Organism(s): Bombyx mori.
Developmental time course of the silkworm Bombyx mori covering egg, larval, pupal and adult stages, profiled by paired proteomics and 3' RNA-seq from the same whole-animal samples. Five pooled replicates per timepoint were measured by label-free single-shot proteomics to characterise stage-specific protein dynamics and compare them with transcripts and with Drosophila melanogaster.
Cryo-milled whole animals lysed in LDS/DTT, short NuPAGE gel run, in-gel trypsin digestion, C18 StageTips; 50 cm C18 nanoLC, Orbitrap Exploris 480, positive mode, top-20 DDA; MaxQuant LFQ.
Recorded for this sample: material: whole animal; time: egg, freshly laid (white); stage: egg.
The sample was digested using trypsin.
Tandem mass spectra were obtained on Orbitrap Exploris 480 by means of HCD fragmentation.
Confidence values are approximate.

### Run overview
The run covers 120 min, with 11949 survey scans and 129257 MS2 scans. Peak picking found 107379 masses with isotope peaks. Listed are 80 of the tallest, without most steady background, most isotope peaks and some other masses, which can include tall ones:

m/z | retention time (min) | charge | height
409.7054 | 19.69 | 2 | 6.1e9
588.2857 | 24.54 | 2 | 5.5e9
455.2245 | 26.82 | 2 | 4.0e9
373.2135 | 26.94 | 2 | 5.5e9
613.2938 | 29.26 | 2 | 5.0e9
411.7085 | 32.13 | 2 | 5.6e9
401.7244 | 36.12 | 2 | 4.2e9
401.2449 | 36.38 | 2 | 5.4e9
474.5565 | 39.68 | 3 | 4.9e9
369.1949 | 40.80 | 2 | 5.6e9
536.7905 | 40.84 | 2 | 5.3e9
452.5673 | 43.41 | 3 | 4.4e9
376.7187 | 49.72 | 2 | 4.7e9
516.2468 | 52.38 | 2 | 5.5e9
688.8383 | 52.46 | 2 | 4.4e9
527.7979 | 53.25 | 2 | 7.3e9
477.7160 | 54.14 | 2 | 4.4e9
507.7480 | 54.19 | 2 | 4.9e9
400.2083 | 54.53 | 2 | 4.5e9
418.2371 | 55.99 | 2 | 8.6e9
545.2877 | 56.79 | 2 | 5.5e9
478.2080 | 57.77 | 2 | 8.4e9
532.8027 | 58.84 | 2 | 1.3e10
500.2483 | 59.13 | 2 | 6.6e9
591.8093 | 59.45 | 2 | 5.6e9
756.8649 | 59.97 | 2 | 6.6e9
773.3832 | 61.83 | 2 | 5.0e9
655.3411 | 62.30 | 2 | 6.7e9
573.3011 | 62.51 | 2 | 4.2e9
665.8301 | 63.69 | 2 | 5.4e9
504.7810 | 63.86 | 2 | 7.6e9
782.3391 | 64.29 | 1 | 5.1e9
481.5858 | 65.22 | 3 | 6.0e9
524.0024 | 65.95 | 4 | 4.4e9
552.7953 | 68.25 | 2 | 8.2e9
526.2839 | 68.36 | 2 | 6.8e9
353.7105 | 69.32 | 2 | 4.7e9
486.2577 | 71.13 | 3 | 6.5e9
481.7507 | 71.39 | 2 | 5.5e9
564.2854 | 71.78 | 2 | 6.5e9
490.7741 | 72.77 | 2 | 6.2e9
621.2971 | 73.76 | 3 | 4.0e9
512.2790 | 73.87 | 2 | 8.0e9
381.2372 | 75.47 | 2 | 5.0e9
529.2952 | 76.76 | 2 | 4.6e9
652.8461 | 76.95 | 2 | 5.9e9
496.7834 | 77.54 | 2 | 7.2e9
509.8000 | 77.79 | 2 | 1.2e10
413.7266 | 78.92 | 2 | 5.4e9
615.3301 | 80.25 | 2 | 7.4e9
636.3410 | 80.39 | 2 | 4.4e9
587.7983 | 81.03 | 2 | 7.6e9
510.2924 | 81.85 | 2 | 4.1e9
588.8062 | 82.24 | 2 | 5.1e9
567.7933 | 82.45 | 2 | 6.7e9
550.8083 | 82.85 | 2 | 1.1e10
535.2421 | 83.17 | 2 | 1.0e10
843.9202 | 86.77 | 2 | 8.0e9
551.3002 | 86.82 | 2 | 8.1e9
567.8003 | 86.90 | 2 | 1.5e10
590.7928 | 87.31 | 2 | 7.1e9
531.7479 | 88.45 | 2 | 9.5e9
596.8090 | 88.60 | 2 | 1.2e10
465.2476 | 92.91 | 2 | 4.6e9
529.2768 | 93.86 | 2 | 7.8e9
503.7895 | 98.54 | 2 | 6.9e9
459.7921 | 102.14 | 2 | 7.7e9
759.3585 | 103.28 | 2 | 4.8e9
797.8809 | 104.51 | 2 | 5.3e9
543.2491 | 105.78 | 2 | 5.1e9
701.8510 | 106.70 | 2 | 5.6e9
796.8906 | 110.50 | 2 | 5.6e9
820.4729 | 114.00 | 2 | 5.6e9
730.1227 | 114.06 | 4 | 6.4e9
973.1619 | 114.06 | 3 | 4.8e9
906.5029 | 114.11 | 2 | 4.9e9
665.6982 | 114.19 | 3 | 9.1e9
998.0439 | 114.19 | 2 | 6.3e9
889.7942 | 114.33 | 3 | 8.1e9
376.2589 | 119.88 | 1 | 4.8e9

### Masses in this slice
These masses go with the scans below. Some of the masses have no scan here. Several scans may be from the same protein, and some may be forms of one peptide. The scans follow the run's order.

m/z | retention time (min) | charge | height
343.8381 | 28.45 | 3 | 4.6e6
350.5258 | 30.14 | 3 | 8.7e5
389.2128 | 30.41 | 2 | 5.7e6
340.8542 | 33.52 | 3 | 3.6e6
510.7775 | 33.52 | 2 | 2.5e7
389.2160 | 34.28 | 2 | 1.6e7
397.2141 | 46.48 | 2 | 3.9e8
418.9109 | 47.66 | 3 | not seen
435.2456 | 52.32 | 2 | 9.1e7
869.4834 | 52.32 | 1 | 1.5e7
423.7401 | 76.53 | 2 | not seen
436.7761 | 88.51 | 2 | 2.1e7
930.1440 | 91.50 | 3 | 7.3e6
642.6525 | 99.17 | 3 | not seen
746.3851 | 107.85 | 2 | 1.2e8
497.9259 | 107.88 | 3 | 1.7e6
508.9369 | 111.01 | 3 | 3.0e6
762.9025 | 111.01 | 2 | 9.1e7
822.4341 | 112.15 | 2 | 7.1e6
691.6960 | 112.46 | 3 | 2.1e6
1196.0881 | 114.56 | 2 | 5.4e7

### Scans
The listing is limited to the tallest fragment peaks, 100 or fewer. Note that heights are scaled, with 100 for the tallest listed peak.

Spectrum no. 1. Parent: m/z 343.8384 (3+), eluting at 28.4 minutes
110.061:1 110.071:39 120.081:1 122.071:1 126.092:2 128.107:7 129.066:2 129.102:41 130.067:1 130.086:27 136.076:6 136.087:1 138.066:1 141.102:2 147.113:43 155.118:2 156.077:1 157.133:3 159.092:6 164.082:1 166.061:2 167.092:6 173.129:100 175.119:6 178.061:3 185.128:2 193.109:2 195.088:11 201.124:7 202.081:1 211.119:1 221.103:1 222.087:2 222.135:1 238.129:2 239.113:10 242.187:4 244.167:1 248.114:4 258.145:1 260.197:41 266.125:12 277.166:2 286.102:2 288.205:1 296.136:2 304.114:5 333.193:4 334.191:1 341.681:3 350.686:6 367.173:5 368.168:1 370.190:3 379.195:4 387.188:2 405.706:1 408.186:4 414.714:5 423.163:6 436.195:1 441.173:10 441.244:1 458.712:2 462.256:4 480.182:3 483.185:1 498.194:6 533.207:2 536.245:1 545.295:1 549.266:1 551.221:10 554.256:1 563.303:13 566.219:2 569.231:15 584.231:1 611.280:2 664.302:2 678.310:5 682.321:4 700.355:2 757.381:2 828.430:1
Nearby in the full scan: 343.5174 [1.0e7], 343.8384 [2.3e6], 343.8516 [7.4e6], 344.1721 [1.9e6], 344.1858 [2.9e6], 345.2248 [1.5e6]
Possible identities:
1. LTHESEWK [99%]
Fragment assignments:
* 110.07 = immonium H
* 129.10 = y1-H2O
* 130.09 = y1-NH3
* 147.11 = y1
* 159.09 = immonium W
* 333.19 = y2
* 334.19 = b3-H2O
* 408.19 = y6 2+
* 458.71 = y7 2+
* 483.19 = int HESE
* 549.27 = y4
* 678.31 = y5

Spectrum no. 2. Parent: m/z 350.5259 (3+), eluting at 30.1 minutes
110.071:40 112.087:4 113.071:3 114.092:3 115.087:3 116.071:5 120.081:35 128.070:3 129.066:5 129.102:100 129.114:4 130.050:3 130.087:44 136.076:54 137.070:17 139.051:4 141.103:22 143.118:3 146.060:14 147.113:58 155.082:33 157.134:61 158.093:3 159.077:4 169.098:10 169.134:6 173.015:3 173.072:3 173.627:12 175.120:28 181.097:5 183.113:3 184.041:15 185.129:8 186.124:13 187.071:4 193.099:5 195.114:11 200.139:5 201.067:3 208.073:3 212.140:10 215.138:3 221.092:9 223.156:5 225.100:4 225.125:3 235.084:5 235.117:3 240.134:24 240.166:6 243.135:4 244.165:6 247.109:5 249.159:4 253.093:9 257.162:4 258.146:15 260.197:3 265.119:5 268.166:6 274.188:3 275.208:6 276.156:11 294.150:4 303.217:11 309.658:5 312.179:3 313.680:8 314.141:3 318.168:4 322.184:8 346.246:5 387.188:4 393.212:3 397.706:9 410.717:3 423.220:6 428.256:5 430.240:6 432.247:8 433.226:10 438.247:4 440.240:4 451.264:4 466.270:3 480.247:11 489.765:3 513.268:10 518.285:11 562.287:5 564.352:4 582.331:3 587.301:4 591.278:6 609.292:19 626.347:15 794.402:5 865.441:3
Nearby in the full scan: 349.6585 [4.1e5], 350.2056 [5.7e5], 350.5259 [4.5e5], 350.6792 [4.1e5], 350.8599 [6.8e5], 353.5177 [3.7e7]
Possible identities:
1. AIAK[+57.0215]EGFEK [75%]
Fragment assignments:
* 120.08 = immonium F
* 129.10 = y1-H2O
* 130.09 = y1-NH3
* 147.11 = y1
* 157.13 = a2
* 185.13 = b2
* 212.14 = b4-H2O 2+
* 258.15 = y2-H2O
* 276.16 = y2
* 397.71 = y6 2+
* 423.22 = y3
* 433.23 = y7 2+
* 480.25 = y4
* 489.77 = y8 2+
* 591.28 = y5-H2O
* 609.29 = y5
* 794.40 = y6
* 865.44 = y7

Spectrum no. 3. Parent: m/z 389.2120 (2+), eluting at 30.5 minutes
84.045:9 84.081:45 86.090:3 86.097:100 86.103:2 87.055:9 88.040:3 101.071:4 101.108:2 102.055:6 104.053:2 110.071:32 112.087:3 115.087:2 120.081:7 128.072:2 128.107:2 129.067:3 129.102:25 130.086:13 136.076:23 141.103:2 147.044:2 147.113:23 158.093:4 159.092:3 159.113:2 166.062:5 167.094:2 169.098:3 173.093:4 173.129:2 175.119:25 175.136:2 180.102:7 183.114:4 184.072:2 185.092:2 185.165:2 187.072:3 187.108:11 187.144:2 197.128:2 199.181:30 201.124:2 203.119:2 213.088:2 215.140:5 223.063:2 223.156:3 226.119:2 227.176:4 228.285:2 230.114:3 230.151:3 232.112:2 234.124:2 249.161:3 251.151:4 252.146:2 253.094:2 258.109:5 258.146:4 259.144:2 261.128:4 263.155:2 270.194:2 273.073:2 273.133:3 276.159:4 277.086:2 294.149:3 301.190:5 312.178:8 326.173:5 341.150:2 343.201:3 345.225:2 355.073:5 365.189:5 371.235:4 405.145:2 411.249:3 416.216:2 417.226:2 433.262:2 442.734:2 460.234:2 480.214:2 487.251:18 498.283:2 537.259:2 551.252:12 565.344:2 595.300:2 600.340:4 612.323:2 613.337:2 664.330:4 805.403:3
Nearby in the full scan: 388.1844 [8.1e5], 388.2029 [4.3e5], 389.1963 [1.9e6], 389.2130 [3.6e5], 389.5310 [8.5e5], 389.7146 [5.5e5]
Possible identities:
1. LIADAM[+15.9949]K [99%]
Fragment assignments:
* 84.08 = immonium K-NH3
* 86.10 = immonium L/I
* 88.04 = immonium D
* 101.11 = immonium K
* 104.05 = immonium M
* 129.10 = y1-H2O
* 130.09 = y1-NH3
* 147.11 = y1
* 199.18 = a2
* 227.18 = b2
* 230.15 = y2-CH4SO
* 258.11 = int ADA
* 294.15 = y2
* 301.19 = y3-CH4SO
* 365.19 = y3
* 405.15 = int ADAM[+15.9949]
* 416.22 = y4-CH4SO
* 480.21 = y4
* 487.25 = y5-CH4SO
* 551.25 = y5
* 600.34 = y6-CH4SO
* 664.33 = y6

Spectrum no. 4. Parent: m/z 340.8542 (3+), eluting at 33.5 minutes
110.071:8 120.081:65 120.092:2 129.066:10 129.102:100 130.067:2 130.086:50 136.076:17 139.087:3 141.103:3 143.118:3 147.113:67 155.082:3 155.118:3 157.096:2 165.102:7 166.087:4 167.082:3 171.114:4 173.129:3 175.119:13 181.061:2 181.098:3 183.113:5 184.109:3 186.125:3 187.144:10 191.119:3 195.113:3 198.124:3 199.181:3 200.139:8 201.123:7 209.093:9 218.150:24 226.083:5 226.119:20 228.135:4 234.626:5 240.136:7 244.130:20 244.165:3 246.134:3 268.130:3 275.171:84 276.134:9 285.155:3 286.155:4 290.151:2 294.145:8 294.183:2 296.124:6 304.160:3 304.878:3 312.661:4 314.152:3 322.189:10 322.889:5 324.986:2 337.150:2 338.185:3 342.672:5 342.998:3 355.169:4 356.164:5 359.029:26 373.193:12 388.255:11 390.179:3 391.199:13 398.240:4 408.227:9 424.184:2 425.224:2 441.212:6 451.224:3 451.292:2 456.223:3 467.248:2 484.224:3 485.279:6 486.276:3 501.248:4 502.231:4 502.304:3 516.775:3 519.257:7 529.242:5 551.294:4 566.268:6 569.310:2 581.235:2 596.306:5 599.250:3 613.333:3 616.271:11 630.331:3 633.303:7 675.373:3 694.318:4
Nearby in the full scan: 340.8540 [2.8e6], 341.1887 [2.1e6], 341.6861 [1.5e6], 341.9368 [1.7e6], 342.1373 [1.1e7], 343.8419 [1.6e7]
Possible identities:
1. DKFQNIGAK [99%]
Fragment assignments:
* 120.08 = immonium F
* 129.07 = int GA
* 129.10 = y1-H2O
* 130.09 = y1-NH3
* 143.12 = int IG-CO
* 147.11 = y1
* 171.11 = int IG
* 200.14 = y2-H2O
* 201.12 = y2-NH3
* 218.15 = y2
* 226.12 = b2-H2O
* 228.14 = int NI
* 244.13 = b2
* 275.17 = y3
* 276.13 = int FQ
* 285.16 = int NIG
* 388.26 = y4
* 390.18 = int FQN
* 391.20 = b3
* 501.25 = b4-H2O
* 502.23 = b4-NH3
* 502.30 = y5
* 519.26 = b4
* 613.33 = y6-NH3
* 616.27 = b5-NH3
* 633.30 = b5

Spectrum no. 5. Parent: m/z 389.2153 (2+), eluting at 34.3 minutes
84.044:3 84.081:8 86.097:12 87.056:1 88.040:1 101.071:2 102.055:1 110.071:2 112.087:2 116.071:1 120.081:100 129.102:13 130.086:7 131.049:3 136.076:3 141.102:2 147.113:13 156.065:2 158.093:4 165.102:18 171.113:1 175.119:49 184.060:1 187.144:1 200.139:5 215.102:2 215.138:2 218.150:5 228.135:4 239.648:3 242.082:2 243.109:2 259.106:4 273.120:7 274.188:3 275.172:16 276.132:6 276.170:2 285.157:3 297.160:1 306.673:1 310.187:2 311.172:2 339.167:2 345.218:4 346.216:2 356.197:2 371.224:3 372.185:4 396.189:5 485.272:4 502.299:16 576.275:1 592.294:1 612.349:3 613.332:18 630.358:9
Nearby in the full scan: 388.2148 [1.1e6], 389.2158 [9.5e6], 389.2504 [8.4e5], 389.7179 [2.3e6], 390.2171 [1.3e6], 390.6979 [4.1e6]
Against scan 4, this peptide measures about 243.12 Da lighter. The peaks in common include scan 4's y1, y2, y3 and y5. Moved by the same mass: that scan's b4 to 276.13 (b2 here).
Possible identities:
1. FQNIGAK [90%]
Fragment assignments:
* 84.04 = immonium Q-NH3
* 84.08 = immonium K-NH3
* 86.10 = immonium L/I
* 87.06 = immonium N
* 101.07 = immonium Q
* 120.08 = immonium F
* 129.10 = y1-H2O
* 130.09 = y1-NH3
* 147.11 = y1
* 171.11 = int IG
* 200.14 = y2-H2O
* 218.15 = y2
* 228.14 = int NI
* 243.11 = int QN
* 259.11 = b2-NH3
* 275.17 = y3
* 276.13 = b2
* 285.16 = int NIG
* 485.27 = y5-NH3
* 502.30 = y5
* 613.33 = y6-NH3
* 630.36 = y6

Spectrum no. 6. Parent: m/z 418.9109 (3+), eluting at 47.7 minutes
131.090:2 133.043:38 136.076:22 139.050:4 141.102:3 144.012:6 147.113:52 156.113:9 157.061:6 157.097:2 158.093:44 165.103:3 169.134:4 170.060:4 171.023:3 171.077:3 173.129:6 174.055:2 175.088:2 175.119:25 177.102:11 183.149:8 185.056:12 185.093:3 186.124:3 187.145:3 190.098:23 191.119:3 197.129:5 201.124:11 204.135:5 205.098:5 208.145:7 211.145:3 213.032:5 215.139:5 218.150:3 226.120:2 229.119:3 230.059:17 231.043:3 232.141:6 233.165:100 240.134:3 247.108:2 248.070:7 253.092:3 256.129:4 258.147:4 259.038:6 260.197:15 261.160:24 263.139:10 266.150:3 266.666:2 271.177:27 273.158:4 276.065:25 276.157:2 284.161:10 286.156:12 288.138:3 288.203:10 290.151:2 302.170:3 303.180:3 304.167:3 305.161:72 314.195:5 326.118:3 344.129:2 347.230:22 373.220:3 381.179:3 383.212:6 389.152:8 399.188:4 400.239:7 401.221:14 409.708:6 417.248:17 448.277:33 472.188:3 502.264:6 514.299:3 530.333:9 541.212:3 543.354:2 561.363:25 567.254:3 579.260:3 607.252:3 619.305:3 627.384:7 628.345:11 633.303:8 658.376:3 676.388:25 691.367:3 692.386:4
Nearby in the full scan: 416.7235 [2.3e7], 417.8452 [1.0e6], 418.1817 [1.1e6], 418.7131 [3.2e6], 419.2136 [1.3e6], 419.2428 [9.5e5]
Possible identities:
1. ISK[+57.0215]GANPIEIR [60%]
2. [+57.0215]-ISKGANPIEIR [15%]
Fragment assignments (top candidate):
* 158.09 = y1-NH3
* 173.13 = a2
* 175.12 = y1
* 201.12 = b2
* 271.18 = y2-NH3
* 288.20 = y2
* 314.20 = y5 2+
* 417.25 = y3
* 514.30 = b5
* 530.33 = y4
* 627.38 = y5
* 628.35 = b6

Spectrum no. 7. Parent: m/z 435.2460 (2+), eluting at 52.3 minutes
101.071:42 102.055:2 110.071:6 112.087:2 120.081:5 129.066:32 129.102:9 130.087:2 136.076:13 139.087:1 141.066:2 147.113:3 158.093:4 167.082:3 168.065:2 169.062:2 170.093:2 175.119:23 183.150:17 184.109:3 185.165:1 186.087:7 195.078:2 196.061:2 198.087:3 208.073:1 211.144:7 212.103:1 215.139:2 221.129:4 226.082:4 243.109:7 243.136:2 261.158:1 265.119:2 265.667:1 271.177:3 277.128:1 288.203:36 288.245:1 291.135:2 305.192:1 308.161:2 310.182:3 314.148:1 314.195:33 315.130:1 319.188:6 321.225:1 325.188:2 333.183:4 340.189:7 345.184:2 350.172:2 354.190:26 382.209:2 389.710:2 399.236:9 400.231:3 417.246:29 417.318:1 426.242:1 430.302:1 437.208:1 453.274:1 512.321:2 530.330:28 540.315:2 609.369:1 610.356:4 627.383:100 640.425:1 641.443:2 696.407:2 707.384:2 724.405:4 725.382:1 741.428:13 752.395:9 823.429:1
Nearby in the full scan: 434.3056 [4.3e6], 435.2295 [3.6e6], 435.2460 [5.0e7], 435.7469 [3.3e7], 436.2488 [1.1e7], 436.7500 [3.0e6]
Possible identities:
1. GANPIEIR [99%]
Fragment assignments:
* 101.07 = a2
* 102.06 = immonium E
* 112.09 = immonium R-NH3
* 129.07 = b2
* 158.09 = y1-NH3
* 175.12 = y1
* 183.15 = int PI-CO
* 184.11 = int NP-CO
* 186.09 = int AN
* 211.14 = int PI
* 212.10 = int NP
* 215.14 = int IE-CO
* 226.08 = b3-NH3
* 243.11 = b3
* 243.14 = int IE
* 265.67 = y4 2+
* 271.18 = y2-NH3
* 288.20 = y2
* 305.19 = y5-H2O 2+
* 314.20 = y5 2+
* 325.19 = int NPI
* 340.19 = int PIE
* 399.24 = y3-H2O
* 417.25 = y3
* 426.24 = precursor-H2O 2+
* 453.27 = int PIEI
* 512.32 = y4-H2O
* 530.33 = y4
* 609.37 = y5-H2O
* 610.36 = y5-NH3
* 627.38 = y5
* 724.41 = y6-NH3
* 741.43 = y6

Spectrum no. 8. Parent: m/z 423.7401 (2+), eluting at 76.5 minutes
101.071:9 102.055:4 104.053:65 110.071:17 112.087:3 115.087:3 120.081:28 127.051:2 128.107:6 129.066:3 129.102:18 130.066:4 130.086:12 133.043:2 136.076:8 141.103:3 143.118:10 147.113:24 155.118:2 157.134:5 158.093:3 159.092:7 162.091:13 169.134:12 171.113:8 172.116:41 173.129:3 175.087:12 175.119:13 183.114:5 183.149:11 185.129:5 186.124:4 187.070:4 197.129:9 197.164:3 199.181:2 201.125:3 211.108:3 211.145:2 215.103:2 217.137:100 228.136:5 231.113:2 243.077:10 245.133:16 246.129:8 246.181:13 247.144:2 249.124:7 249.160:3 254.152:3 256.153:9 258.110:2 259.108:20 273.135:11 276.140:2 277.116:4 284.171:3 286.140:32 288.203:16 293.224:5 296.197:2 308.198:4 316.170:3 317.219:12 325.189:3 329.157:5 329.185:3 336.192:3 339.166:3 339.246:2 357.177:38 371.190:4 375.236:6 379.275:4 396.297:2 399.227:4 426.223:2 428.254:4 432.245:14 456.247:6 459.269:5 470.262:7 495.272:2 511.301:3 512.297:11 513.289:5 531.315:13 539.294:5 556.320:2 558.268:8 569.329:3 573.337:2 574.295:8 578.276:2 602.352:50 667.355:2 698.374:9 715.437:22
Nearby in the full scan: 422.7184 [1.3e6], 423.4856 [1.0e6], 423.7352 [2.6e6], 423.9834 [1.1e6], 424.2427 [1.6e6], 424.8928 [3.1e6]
Possible identities:
1. MLAVDAVK [99%]
Fragment assignments:
* 104.05 = immonium M
* 129.10 = y1-H2O
* 130.09 = y1-NH3
* 147.11 = y1
* 217.14 = a2
* 245.13 = b2
* 246.18 = y2
* 286.14 = int AVD
* 316.17 = b3
* 317.22 = y3
* 357.18 = int AVDA
* 399.23 = int LAVD
* 432.25 = y4
* 531.32 = y5
* 602.35 = y6
* 715.44 = y7

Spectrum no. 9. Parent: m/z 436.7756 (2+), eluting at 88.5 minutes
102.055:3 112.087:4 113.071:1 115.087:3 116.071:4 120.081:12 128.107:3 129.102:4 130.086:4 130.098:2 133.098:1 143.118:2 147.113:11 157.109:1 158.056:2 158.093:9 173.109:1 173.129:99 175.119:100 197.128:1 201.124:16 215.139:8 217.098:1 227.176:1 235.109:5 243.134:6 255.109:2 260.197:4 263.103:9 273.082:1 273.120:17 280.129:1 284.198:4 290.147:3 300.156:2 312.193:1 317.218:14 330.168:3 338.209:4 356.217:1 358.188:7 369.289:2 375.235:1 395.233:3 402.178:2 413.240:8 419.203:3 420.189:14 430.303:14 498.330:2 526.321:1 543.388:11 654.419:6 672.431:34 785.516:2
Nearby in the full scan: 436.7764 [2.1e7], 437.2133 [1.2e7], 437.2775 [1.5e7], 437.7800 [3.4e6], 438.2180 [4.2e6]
Possible identities:
1. SLEILGIK [99%]
Fragment assignments:
* 102.06 = immonium E
* 129.10 = y1-H2O
* 130.09 = y1-NH3
* 147.11 = y1
* 173.13 = a2
* 201.12 = b2
* 215.14 = int LE-CO
* 227.18 = int IL
* 243.13 = int LE
* 260.20 = y2
* 284.20 = int ILG
* 317.22 = y3
* 330.17 = b3
* 338.21 = int LEI-H2O
* 356.22 = int LEI
* 413.24 = int EILG
* 430.30 = y4
* 543.39 = y5
* 654.42 = y6-H2O
* 672.43 = y6
* 785.52 = y7

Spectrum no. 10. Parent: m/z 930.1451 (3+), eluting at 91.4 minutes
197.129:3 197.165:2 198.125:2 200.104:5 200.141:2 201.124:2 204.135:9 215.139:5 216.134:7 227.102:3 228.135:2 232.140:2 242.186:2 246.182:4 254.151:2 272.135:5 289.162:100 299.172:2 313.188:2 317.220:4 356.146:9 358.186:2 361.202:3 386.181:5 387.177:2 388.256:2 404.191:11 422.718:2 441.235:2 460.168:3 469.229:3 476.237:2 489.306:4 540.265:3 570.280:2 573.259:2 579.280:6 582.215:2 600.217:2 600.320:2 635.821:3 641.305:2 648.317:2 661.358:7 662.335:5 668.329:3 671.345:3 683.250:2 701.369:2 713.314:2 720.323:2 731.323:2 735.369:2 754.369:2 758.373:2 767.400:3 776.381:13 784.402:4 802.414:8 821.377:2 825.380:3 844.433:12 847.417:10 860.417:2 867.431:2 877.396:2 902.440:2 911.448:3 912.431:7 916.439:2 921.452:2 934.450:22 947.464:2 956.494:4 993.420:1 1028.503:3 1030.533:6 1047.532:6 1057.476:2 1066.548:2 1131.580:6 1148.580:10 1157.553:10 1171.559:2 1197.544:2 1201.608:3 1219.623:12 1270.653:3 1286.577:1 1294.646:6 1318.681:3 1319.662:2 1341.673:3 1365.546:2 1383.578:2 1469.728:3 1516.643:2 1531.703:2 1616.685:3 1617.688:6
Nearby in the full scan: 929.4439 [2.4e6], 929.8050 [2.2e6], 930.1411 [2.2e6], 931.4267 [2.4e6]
Possible identities:
1. GMSKPVTTPEEIAQVATISAN[+0.9840]GDTAIGK at M+1 [90%]
Fragment assignments:
* 204.14 = y2
* 299.17 = int AQV
* 313.19 = int SKP
* 317.22 = y3
* 356.15 = int PEE
* 388.26 = y4
* 441.24 = b9-H2O 2+
* 469.23 = int PEEI
* 489.31 = y5
* 540.27 = int PEEIA
* 570.28 = b11-H2O 2+
* 579.28 = b11 2+
* 600.32 = b6
* 635.82 = b12 2+
* 661.36 = y7
* 662.34 = b13-H2O 2+
* 668.33 = int PEEIAQ
* 671.35 = b13 2+
* 701.37 = b7
* 735.37 = b14 2+
* 758.37 = y8-H2O
* 776.38 = y8
* 784.40 = b8-H2O
* 802.41 = b8
* 847.42 = y9
* 916.44 = y10-H2O
* 934.45 = y10
* 1028.50 = b10
* 1047.53 = y11
* 1148.58 = y12
* 1157.55 = b11
* 1201.61 = y13-H2O
* 1219.62 = y13
* 1318.68 = y14
* 1341.67 = b13
* 1469.73 = b14

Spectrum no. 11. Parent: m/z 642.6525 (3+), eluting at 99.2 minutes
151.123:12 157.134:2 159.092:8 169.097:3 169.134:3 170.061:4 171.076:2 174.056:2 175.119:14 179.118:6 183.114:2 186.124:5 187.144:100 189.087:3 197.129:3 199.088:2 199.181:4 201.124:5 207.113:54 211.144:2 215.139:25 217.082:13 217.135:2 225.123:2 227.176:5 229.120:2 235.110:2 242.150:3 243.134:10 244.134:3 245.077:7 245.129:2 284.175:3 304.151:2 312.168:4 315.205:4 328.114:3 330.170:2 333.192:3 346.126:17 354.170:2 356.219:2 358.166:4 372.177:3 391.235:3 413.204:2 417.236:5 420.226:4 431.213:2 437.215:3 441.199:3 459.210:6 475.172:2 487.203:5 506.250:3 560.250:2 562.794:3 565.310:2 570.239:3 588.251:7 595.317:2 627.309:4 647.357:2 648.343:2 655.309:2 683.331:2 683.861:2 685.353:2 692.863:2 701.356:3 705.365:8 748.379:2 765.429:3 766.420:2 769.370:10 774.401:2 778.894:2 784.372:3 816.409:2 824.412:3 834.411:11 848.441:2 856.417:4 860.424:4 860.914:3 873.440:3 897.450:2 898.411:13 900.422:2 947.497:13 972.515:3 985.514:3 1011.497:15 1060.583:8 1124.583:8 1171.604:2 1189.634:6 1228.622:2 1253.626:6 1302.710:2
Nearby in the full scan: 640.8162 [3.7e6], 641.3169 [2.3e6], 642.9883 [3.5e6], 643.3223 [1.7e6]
Possible identities:
1. TLTDELEIIEGM[+15.9949]KFDR [90%]
Fragment assignments:
* 175.12 = y1
* 187.14 = a2
* 197.13 = b2-H2O
* 215.14 = b2
* 328.11 = int TDE-H2O
* 346.13 = int TDE
* 356.22 = int LEI
* 372.18 = int ELE
* 413.20 = b4-H2O
* 431.21 = b4
* 437.22 = y3
* 441.20 = y7-NH3 2+
* 459.21 = int LTDE
* 487.20 = int DELE
* 506.25 = y8 2+
* 560.25 = b5
* 562.79 = y9 2+
* 565.31 = y4
* 595.32 = y10-CH4SO 2+
* 627.31 = y10 2+
* 648.34 = y5-CH4SO
* 683.86 = y11 2+
* 705.37 = y6-CH4SO
* 748.38 = y12 2+
* 769.37 = y6
* 784.37 = b7-H2O
* 824.41 = y14-CH4SO 2+
* 834.41 = y7-CH4SO
* 856.42 = y14 2+
* 897.45 = b8-H2O
* 898.41 = y7
* 947.50 = y8-CH4SO
* 1011.50 = y8
* 1060.58 = y9-CH4SO
* 1124.58 = y9
* 1253.63 = y10
* 1302.71 = y11-CH4SO

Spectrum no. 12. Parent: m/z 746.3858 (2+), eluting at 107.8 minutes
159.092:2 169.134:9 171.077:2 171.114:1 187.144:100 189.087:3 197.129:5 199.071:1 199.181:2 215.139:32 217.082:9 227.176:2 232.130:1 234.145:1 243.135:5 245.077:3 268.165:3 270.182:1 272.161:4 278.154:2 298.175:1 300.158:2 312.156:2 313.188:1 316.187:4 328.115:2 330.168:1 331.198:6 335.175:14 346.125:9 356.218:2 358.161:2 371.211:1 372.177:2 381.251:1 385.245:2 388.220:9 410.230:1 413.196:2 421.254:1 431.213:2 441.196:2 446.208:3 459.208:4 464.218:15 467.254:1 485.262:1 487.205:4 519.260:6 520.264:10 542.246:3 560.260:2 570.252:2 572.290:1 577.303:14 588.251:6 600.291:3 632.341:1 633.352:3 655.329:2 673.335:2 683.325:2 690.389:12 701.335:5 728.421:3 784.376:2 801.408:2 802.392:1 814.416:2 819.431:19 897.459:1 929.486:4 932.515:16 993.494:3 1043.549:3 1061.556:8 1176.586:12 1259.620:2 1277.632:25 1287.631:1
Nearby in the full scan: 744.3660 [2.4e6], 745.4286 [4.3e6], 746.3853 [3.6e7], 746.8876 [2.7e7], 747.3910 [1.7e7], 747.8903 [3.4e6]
Compared with scan 11, the neutral mass is about 434.18 Da lighter. The peaks in common include that scan's b2, b4 and b5. Moved by the same mass: scan 11's y9 to 690.39 (y6 here), y10 to 819.43 (y7 here).
Possible identities:
1. TLTDELEIIEGMK [99%]
Fragment assignments:
* 187.14 = a2
* 189.09 = int TD-CO
* 197.13 = b2-H2O
* 199.07 = int TD-H2O
* 199.18 = int II-CO
* 215.14 = b2
* 217.08 = int TD
* 227.18 = int II
* 243.14 = int EL
* 245.08 = int DE
* 278.15 = y2
* 298.18 = b3-H2O
* 300.16 = int IEG
* 312.16 = int LTD-H2O
* 316.19 = b3
* 328.12 = int TDE-H2O
* 330.17 = int LTD
* 335.18 = y3
* 346.13 = int TDE
* 356.22 = int LEI
* 358.16 = int DEL
* 372.18 = int ELE
* 431.21 = b4
* 446.21 = y4-H2O
* 459.21 = int LTDE
* 464.22 = y4
* 485.26 = int ELEI
* 487.21 = int DELE
* 542.25 = b5-H2O
* 560.26 = b5
* 577.30 = y5
* 655.33 = b6-H2O
* 690.39 = y6
* 784.38 = b7-H2O
* 802.39 = b7
* 819.43 = y7
* 897.46 = b8-H2O
* 932.52 = y8
* 1043.55 = y9-H2O
* 1061.56 = y9
* 1176.59 = y10
* 1259.62 = y11-H2O
* 1277.63 = y11

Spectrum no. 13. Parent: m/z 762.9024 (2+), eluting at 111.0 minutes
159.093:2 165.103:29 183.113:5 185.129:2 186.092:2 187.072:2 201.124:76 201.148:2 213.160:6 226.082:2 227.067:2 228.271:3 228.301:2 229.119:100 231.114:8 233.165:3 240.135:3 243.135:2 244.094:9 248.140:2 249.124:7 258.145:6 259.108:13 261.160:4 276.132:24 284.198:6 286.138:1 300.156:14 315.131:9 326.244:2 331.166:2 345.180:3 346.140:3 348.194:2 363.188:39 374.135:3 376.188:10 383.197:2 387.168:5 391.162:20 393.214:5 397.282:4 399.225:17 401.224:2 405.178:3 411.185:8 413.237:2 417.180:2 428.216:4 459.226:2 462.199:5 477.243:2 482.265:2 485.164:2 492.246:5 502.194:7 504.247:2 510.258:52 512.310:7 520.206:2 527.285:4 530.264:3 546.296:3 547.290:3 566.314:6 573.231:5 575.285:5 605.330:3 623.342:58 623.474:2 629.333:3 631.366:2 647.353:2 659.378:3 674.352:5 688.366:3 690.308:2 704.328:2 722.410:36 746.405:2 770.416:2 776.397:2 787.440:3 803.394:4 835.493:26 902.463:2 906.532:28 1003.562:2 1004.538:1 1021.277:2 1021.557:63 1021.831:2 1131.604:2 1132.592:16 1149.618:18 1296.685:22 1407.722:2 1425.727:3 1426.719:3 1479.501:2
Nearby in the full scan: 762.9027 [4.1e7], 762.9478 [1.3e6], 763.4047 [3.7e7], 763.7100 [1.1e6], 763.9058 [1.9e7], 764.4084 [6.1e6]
Possible identities:
1. VEFQDALVLFSEK [99%]
Fragment assignments:
* 185.13 = int AL
* 187.07 = int DA
* 201.12 = a2
* 213.16 = int LV
* 229.12 = b2
* 233.17 = int LF-CO
* 244.09 = int QD
* 258.15 = y2-H2O
* 261.16 = int LF
* 284.20 = int ALV
* 300.16 = int DAL
* 315.13 = int QDA
* 326.24 = int LVL
* 345.18 = y3-H2O
* 348.19 = a3
* 363.19 = y3
* 376.19 = b3
* 387.17 = int EFQ-H2O
* 391.16 = int FQD
* 397.28 = int ALVL
* 399.23 = int DALV
* 405.18 = int EFQ
* 428.22 = int QDAL
* 462.20 = int FQDA
* 492.25 = y4-H2O
* 504.25 = b4
* 510.26 = y4
* 520.21 = int EFQD
* 605.33 = y5-H2O
* 623.34 = y5
* 690.31 = b6
* 722.41 = y6
* 803.39 = b7
* 835.49 = y7
* 902.46 = b8
* 906.53 = y8
* 1004.54 = y9-NH3
* 1021.56 = y9
* 1131.60 = y10-H2O
* 1132.59 = y10-NH3
* 1149.62 = y10
* 1296.69 = y11
* 1407.72 = y12-H2O
* 1425.73 = y12
* 1426.72 = y12 13C

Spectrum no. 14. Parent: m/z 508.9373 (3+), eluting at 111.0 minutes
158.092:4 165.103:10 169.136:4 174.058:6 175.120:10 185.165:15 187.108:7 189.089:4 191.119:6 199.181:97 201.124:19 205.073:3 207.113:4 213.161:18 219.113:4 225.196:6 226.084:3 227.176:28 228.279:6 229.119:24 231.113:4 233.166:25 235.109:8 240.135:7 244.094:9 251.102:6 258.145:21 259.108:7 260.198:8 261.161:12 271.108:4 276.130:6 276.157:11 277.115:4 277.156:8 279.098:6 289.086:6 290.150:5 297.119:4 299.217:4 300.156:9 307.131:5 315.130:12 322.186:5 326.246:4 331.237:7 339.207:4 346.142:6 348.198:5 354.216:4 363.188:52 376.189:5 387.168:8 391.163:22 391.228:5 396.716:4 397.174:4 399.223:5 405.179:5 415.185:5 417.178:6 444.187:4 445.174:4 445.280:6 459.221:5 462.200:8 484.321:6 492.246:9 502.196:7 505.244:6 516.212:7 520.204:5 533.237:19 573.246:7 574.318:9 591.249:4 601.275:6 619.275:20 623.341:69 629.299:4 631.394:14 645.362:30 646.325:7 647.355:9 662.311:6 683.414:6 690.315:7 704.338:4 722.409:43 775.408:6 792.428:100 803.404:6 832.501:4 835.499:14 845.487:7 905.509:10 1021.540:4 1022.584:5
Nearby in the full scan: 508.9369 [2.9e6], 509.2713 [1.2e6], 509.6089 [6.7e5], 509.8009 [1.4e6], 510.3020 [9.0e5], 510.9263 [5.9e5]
Same neutral mass as scan 13, in a different charge state and at about the same time. The peaks in common include that scan's b2, b3, b6, b7, y3, y5, y6 and y7.
Possible identities:
1. VEFQDALVLFSEK [99%]
Fragment assignments:
* 201.12 = a2
* 229.12 = b2
* 258.15 = y2-H2O
* 276.16 = y2
* 300.16 = int DAL
* 315.13 = int QDA
* 326.25 = int LVL
* 348.20 = a3
* 363.19 = y3
* 376.19 = b3
* 387.17 = int EFQ-H2O
* 391.16 = int FQD
* 399.22 = int DALV
* 405.18 = int EFQ
* 462.20 = int FQDA
* 492.25 = y4-H2O
* 520.20 = int EFQD
* 619.28 = b5
* 623.34 = y5
* 690.32 = b6
* 722.41 = y6
* 775.41 = a7
* 803.40 = b7
* 835.50 = y7
Likely interfering peptide: LIFAENAIK/2 at m/z 509.80, with b2 227.18, y2 260.20, y3 331.24, b4 445.28, y5 574.32, y6 645.36, y7 792.43, y8 905.51

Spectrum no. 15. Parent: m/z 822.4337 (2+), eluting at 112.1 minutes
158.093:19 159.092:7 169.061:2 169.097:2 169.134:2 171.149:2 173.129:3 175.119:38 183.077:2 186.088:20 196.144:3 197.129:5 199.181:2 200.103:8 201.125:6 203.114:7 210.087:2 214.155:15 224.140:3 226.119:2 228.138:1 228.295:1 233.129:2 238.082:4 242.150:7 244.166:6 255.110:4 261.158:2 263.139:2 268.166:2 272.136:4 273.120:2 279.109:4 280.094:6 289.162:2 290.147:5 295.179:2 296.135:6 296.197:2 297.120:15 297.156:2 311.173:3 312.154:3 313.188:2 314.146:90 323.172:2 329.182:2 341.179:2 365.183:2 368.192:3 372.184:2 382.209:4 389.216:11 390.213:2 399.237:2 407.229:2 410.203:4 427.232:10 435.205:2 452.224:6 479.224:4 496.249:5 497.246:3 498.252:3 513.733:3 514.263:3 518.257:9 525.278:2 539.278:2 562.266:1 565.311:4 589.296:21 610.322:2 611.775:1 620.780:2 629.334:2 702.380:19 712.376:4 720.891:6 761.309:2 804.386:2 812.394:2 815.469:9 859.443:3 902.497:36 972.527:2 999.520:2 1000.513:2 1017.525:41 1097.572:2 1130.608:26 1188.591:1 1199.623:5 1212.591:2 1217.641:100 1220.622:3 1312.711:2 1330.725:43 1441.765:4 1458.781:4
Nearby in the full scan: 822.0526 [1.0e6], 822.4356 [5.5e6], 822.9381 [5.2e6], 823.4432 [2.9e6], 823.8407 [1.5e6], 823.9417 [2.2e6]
Possible identities:
1. NAQISLDSLLAEVDR [99%]
Fragment assignments:
* 158.09 = a2
* 169.06 = b2-NH3
* 173.13 = int IS-CO
* 175.12 = y1
* 186.09 = b2
* 200.10 = int AQ
* 201.13 = int IS
* 214.16 = int QI-CO
* 242.15 = int QI
* 272.14 = y2-H2O
* 273.12 = y2-NH3
* 290.15 = y2
* 296.14 = b3-H2O
* 297.12 = b3-NH3
* 311.17 = int QIS-H2O
* 313.19 = int AQI
* 314.15 = b3
* 329.18 = int QIS
* 389.22 = y3
* 399.24 = a4
* 410.20 = b4-NH3
* 427.23 = b4
* 496.25 = b5-H2O
* 514.26 = b5
* 518.26 = y4
* 589.30 = y5
* 610.32 = b6-NH3
* 702.38 = y6
* 720.89 = y13-H2O 2+
* 815.47 = y7
* 902.50 = y8
* 999.52 = y9-H2O
* 1017.53 = y9
* 1130.61 = y10
* 1199.62 = y11-H2O
* 1217.64 = y11
* 1312.71 = y12-H2O
* 1330.73 = y12
* 1441.77 = y13-NH3
* 1458.78 = y13

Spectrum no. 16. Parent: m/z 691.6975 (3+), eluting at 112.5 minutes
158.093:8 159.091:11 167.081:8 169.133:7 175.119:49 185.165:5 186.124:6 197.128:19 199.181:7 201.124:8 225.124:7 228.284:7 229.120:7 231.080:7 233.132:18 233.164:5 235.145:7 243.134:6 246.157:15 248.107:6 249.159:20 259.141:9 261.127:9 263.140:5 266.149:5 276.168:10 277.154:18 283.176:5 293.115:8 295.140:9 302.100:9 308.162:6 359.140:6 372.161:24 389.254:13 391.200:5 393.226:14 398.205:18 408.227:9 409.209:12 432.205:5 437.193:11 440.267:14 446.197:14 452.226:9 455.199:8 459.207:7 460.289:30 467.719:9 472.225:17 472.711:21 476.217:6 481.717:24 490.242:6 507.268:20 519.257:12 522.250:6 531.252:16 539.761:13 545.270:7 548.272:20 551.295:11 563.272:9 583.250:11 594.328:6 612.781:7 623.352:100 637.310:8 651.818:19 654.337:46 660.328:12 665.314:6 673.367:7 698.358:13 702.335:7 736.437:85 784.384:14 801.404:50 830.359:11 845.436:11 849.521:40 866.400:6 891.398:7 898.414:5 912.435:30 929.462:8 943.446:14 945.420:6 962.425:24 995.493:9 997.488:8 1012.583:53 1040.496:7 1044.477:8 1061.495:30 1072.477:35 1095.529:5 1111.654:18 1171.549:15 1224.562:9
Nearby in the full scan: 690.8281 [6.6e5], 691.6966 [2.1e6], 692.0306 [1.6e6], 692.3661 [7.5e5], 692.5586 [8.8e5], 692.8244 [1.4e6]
Possible identities:
1. M[+15.9949]LDDKGNTAVYLLYALTR [99%]
Fragment assignments:
* 158.09 = y1-NH3
* 175.12 = y1
* 186.12 = y3-H2O 2+
* 197.13 = b2-CH4SO
* 201.12 = int LD-CO
* 229.12 = int LD
* 233.13 = a2
* 235.15 = int VY-CO
* 249.16 = int YL-CO
* 259.14 = y2-NH3
* 261.13 = b2
* 263.14 = int VY
* 276.17 = y2
* 277.15 = int YL
* 389.25 = y3
* 437.19 = b8-H2O 2+
* 446.20 = b8 2+
* 460.29 = y4
* 472.71 = b9-H2O 2+
* 481.72 = b9 2+
* 522.25 = b10-H2O 2+
* 531.25 = b10 2+
* 612.78 = b11 2+
* 623.35 = y5
* 736.44 = y6
* 849.52 = y7
* 891.40 = b8
* 962.43 = b9
* 1012.58 = y8
* 1044.48 = b10-NH3
* 1061.50 = b10
* 1111.65 = y9
* 1224.56 = b11

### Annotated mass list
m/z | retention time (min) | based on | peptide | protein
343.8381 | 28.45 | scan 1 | LTHESEWK | Probable arginine--tRNA ligase, cytoplasmic (A0A8R1WK71)
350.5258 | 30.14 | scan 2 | AIAK[+57.0215]EGFEK (uncertain) | Heat shock protein 60 (A0A8R2AFV9), if the peptide is right
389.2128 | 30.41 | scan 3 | LIADAM[+15.9949]K | Heat shock protein 60 (A0A8R2AFV9)
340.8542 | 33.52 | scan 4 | DKFQNIGAK | Heat shock protein 60 (A0A8R2AFV9)
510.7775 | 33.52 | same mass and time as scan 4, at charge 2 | DKFQNIGAK | Heat shock protein 60 (A0A8R2AFV9)
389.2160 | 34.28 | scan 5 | FQNIGAK | Heat shock protein 60 (A0A8R2AFV9)
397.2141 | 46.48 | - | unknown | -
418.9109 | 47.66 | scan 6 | ISK[+57.0215]GANPIEIR (uncertain) | Heat shock protein 60 (A0A8R2AFV9), if the peptide is right
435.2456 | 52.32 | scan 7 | GANPIEIR | Heat shock protein 60 (A0A8R2AFV9)
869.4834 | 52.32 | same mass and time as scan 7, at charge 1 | GANPIEIR | Heat shock protein 60 (A0A8R2AFV9)
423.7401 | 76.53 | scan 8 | MLAVDAVK | Heat shock protein 60 (A0A8R2AFV9)
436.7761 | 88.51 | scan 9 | SLEILGIK | Probable arginine--tRNA ligase, cytoplasmic (A0A8R1WK71)
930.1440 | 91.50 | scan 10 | GMSKPVTTPEEIAQVATISAN[+0.9840]GDTAIGK at M+1 | Heat shock protein 60 (A0A8R2AFV9)
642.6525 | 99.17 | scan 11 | TLTDELEIIEGM[+15.9949]KFDR | Heat shock protein 60 (A0A8R2AFV9)
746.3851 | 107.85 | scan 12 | TLTDELEIIEGMK | Heat shock protein 60 (A0A8R2AFV9)
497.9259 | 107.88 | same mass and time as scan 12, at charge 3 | TLTDELEIIEGMK | Heat shock protein 60 (A0A8R2AFV9)
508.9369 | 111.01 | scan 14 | VEFQDALVLFSEK | Heat shock protein 60 (A0A8R2AFV9)
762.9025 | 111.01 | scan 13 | VEFQDALVLFSEK | Heat shock protein 60 (A0A8R2AFV9)
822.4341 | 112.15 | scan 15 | NAQISLDSLLAEVDR | Probable arginine--tRNA ligase, cytoplasmic (A0A8R1WK71)
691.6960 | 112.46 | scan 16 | M[+15.9949]LDDKGNTAVYLLYALTR | Probable arginine--tRNA ligase, cytoplasmic (A0A8R1WK71)
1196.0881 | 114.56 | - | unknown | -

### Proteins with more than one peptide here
- Scans 1, 9, 15 and 16: 4 peptides of Probable arginine--tRNA ligase, cytoplasmic (101737924, A0A8R1WK71). These scans cover residues 547-564, 571-585, 590-597 and 671-678 of its 683 residues.
- Scans 3, 4, 5, 7, 8, 10, 11, 12, 13 and 14: 9 peptides of Heat shock protein 60 (101741707, A0A8R2AFV9). These scans cover residues 86-94, 132-139, 143-150, 155-189, 204-219 and 235-247 of its 572 residues. Scans 2 and 6 may belong here too.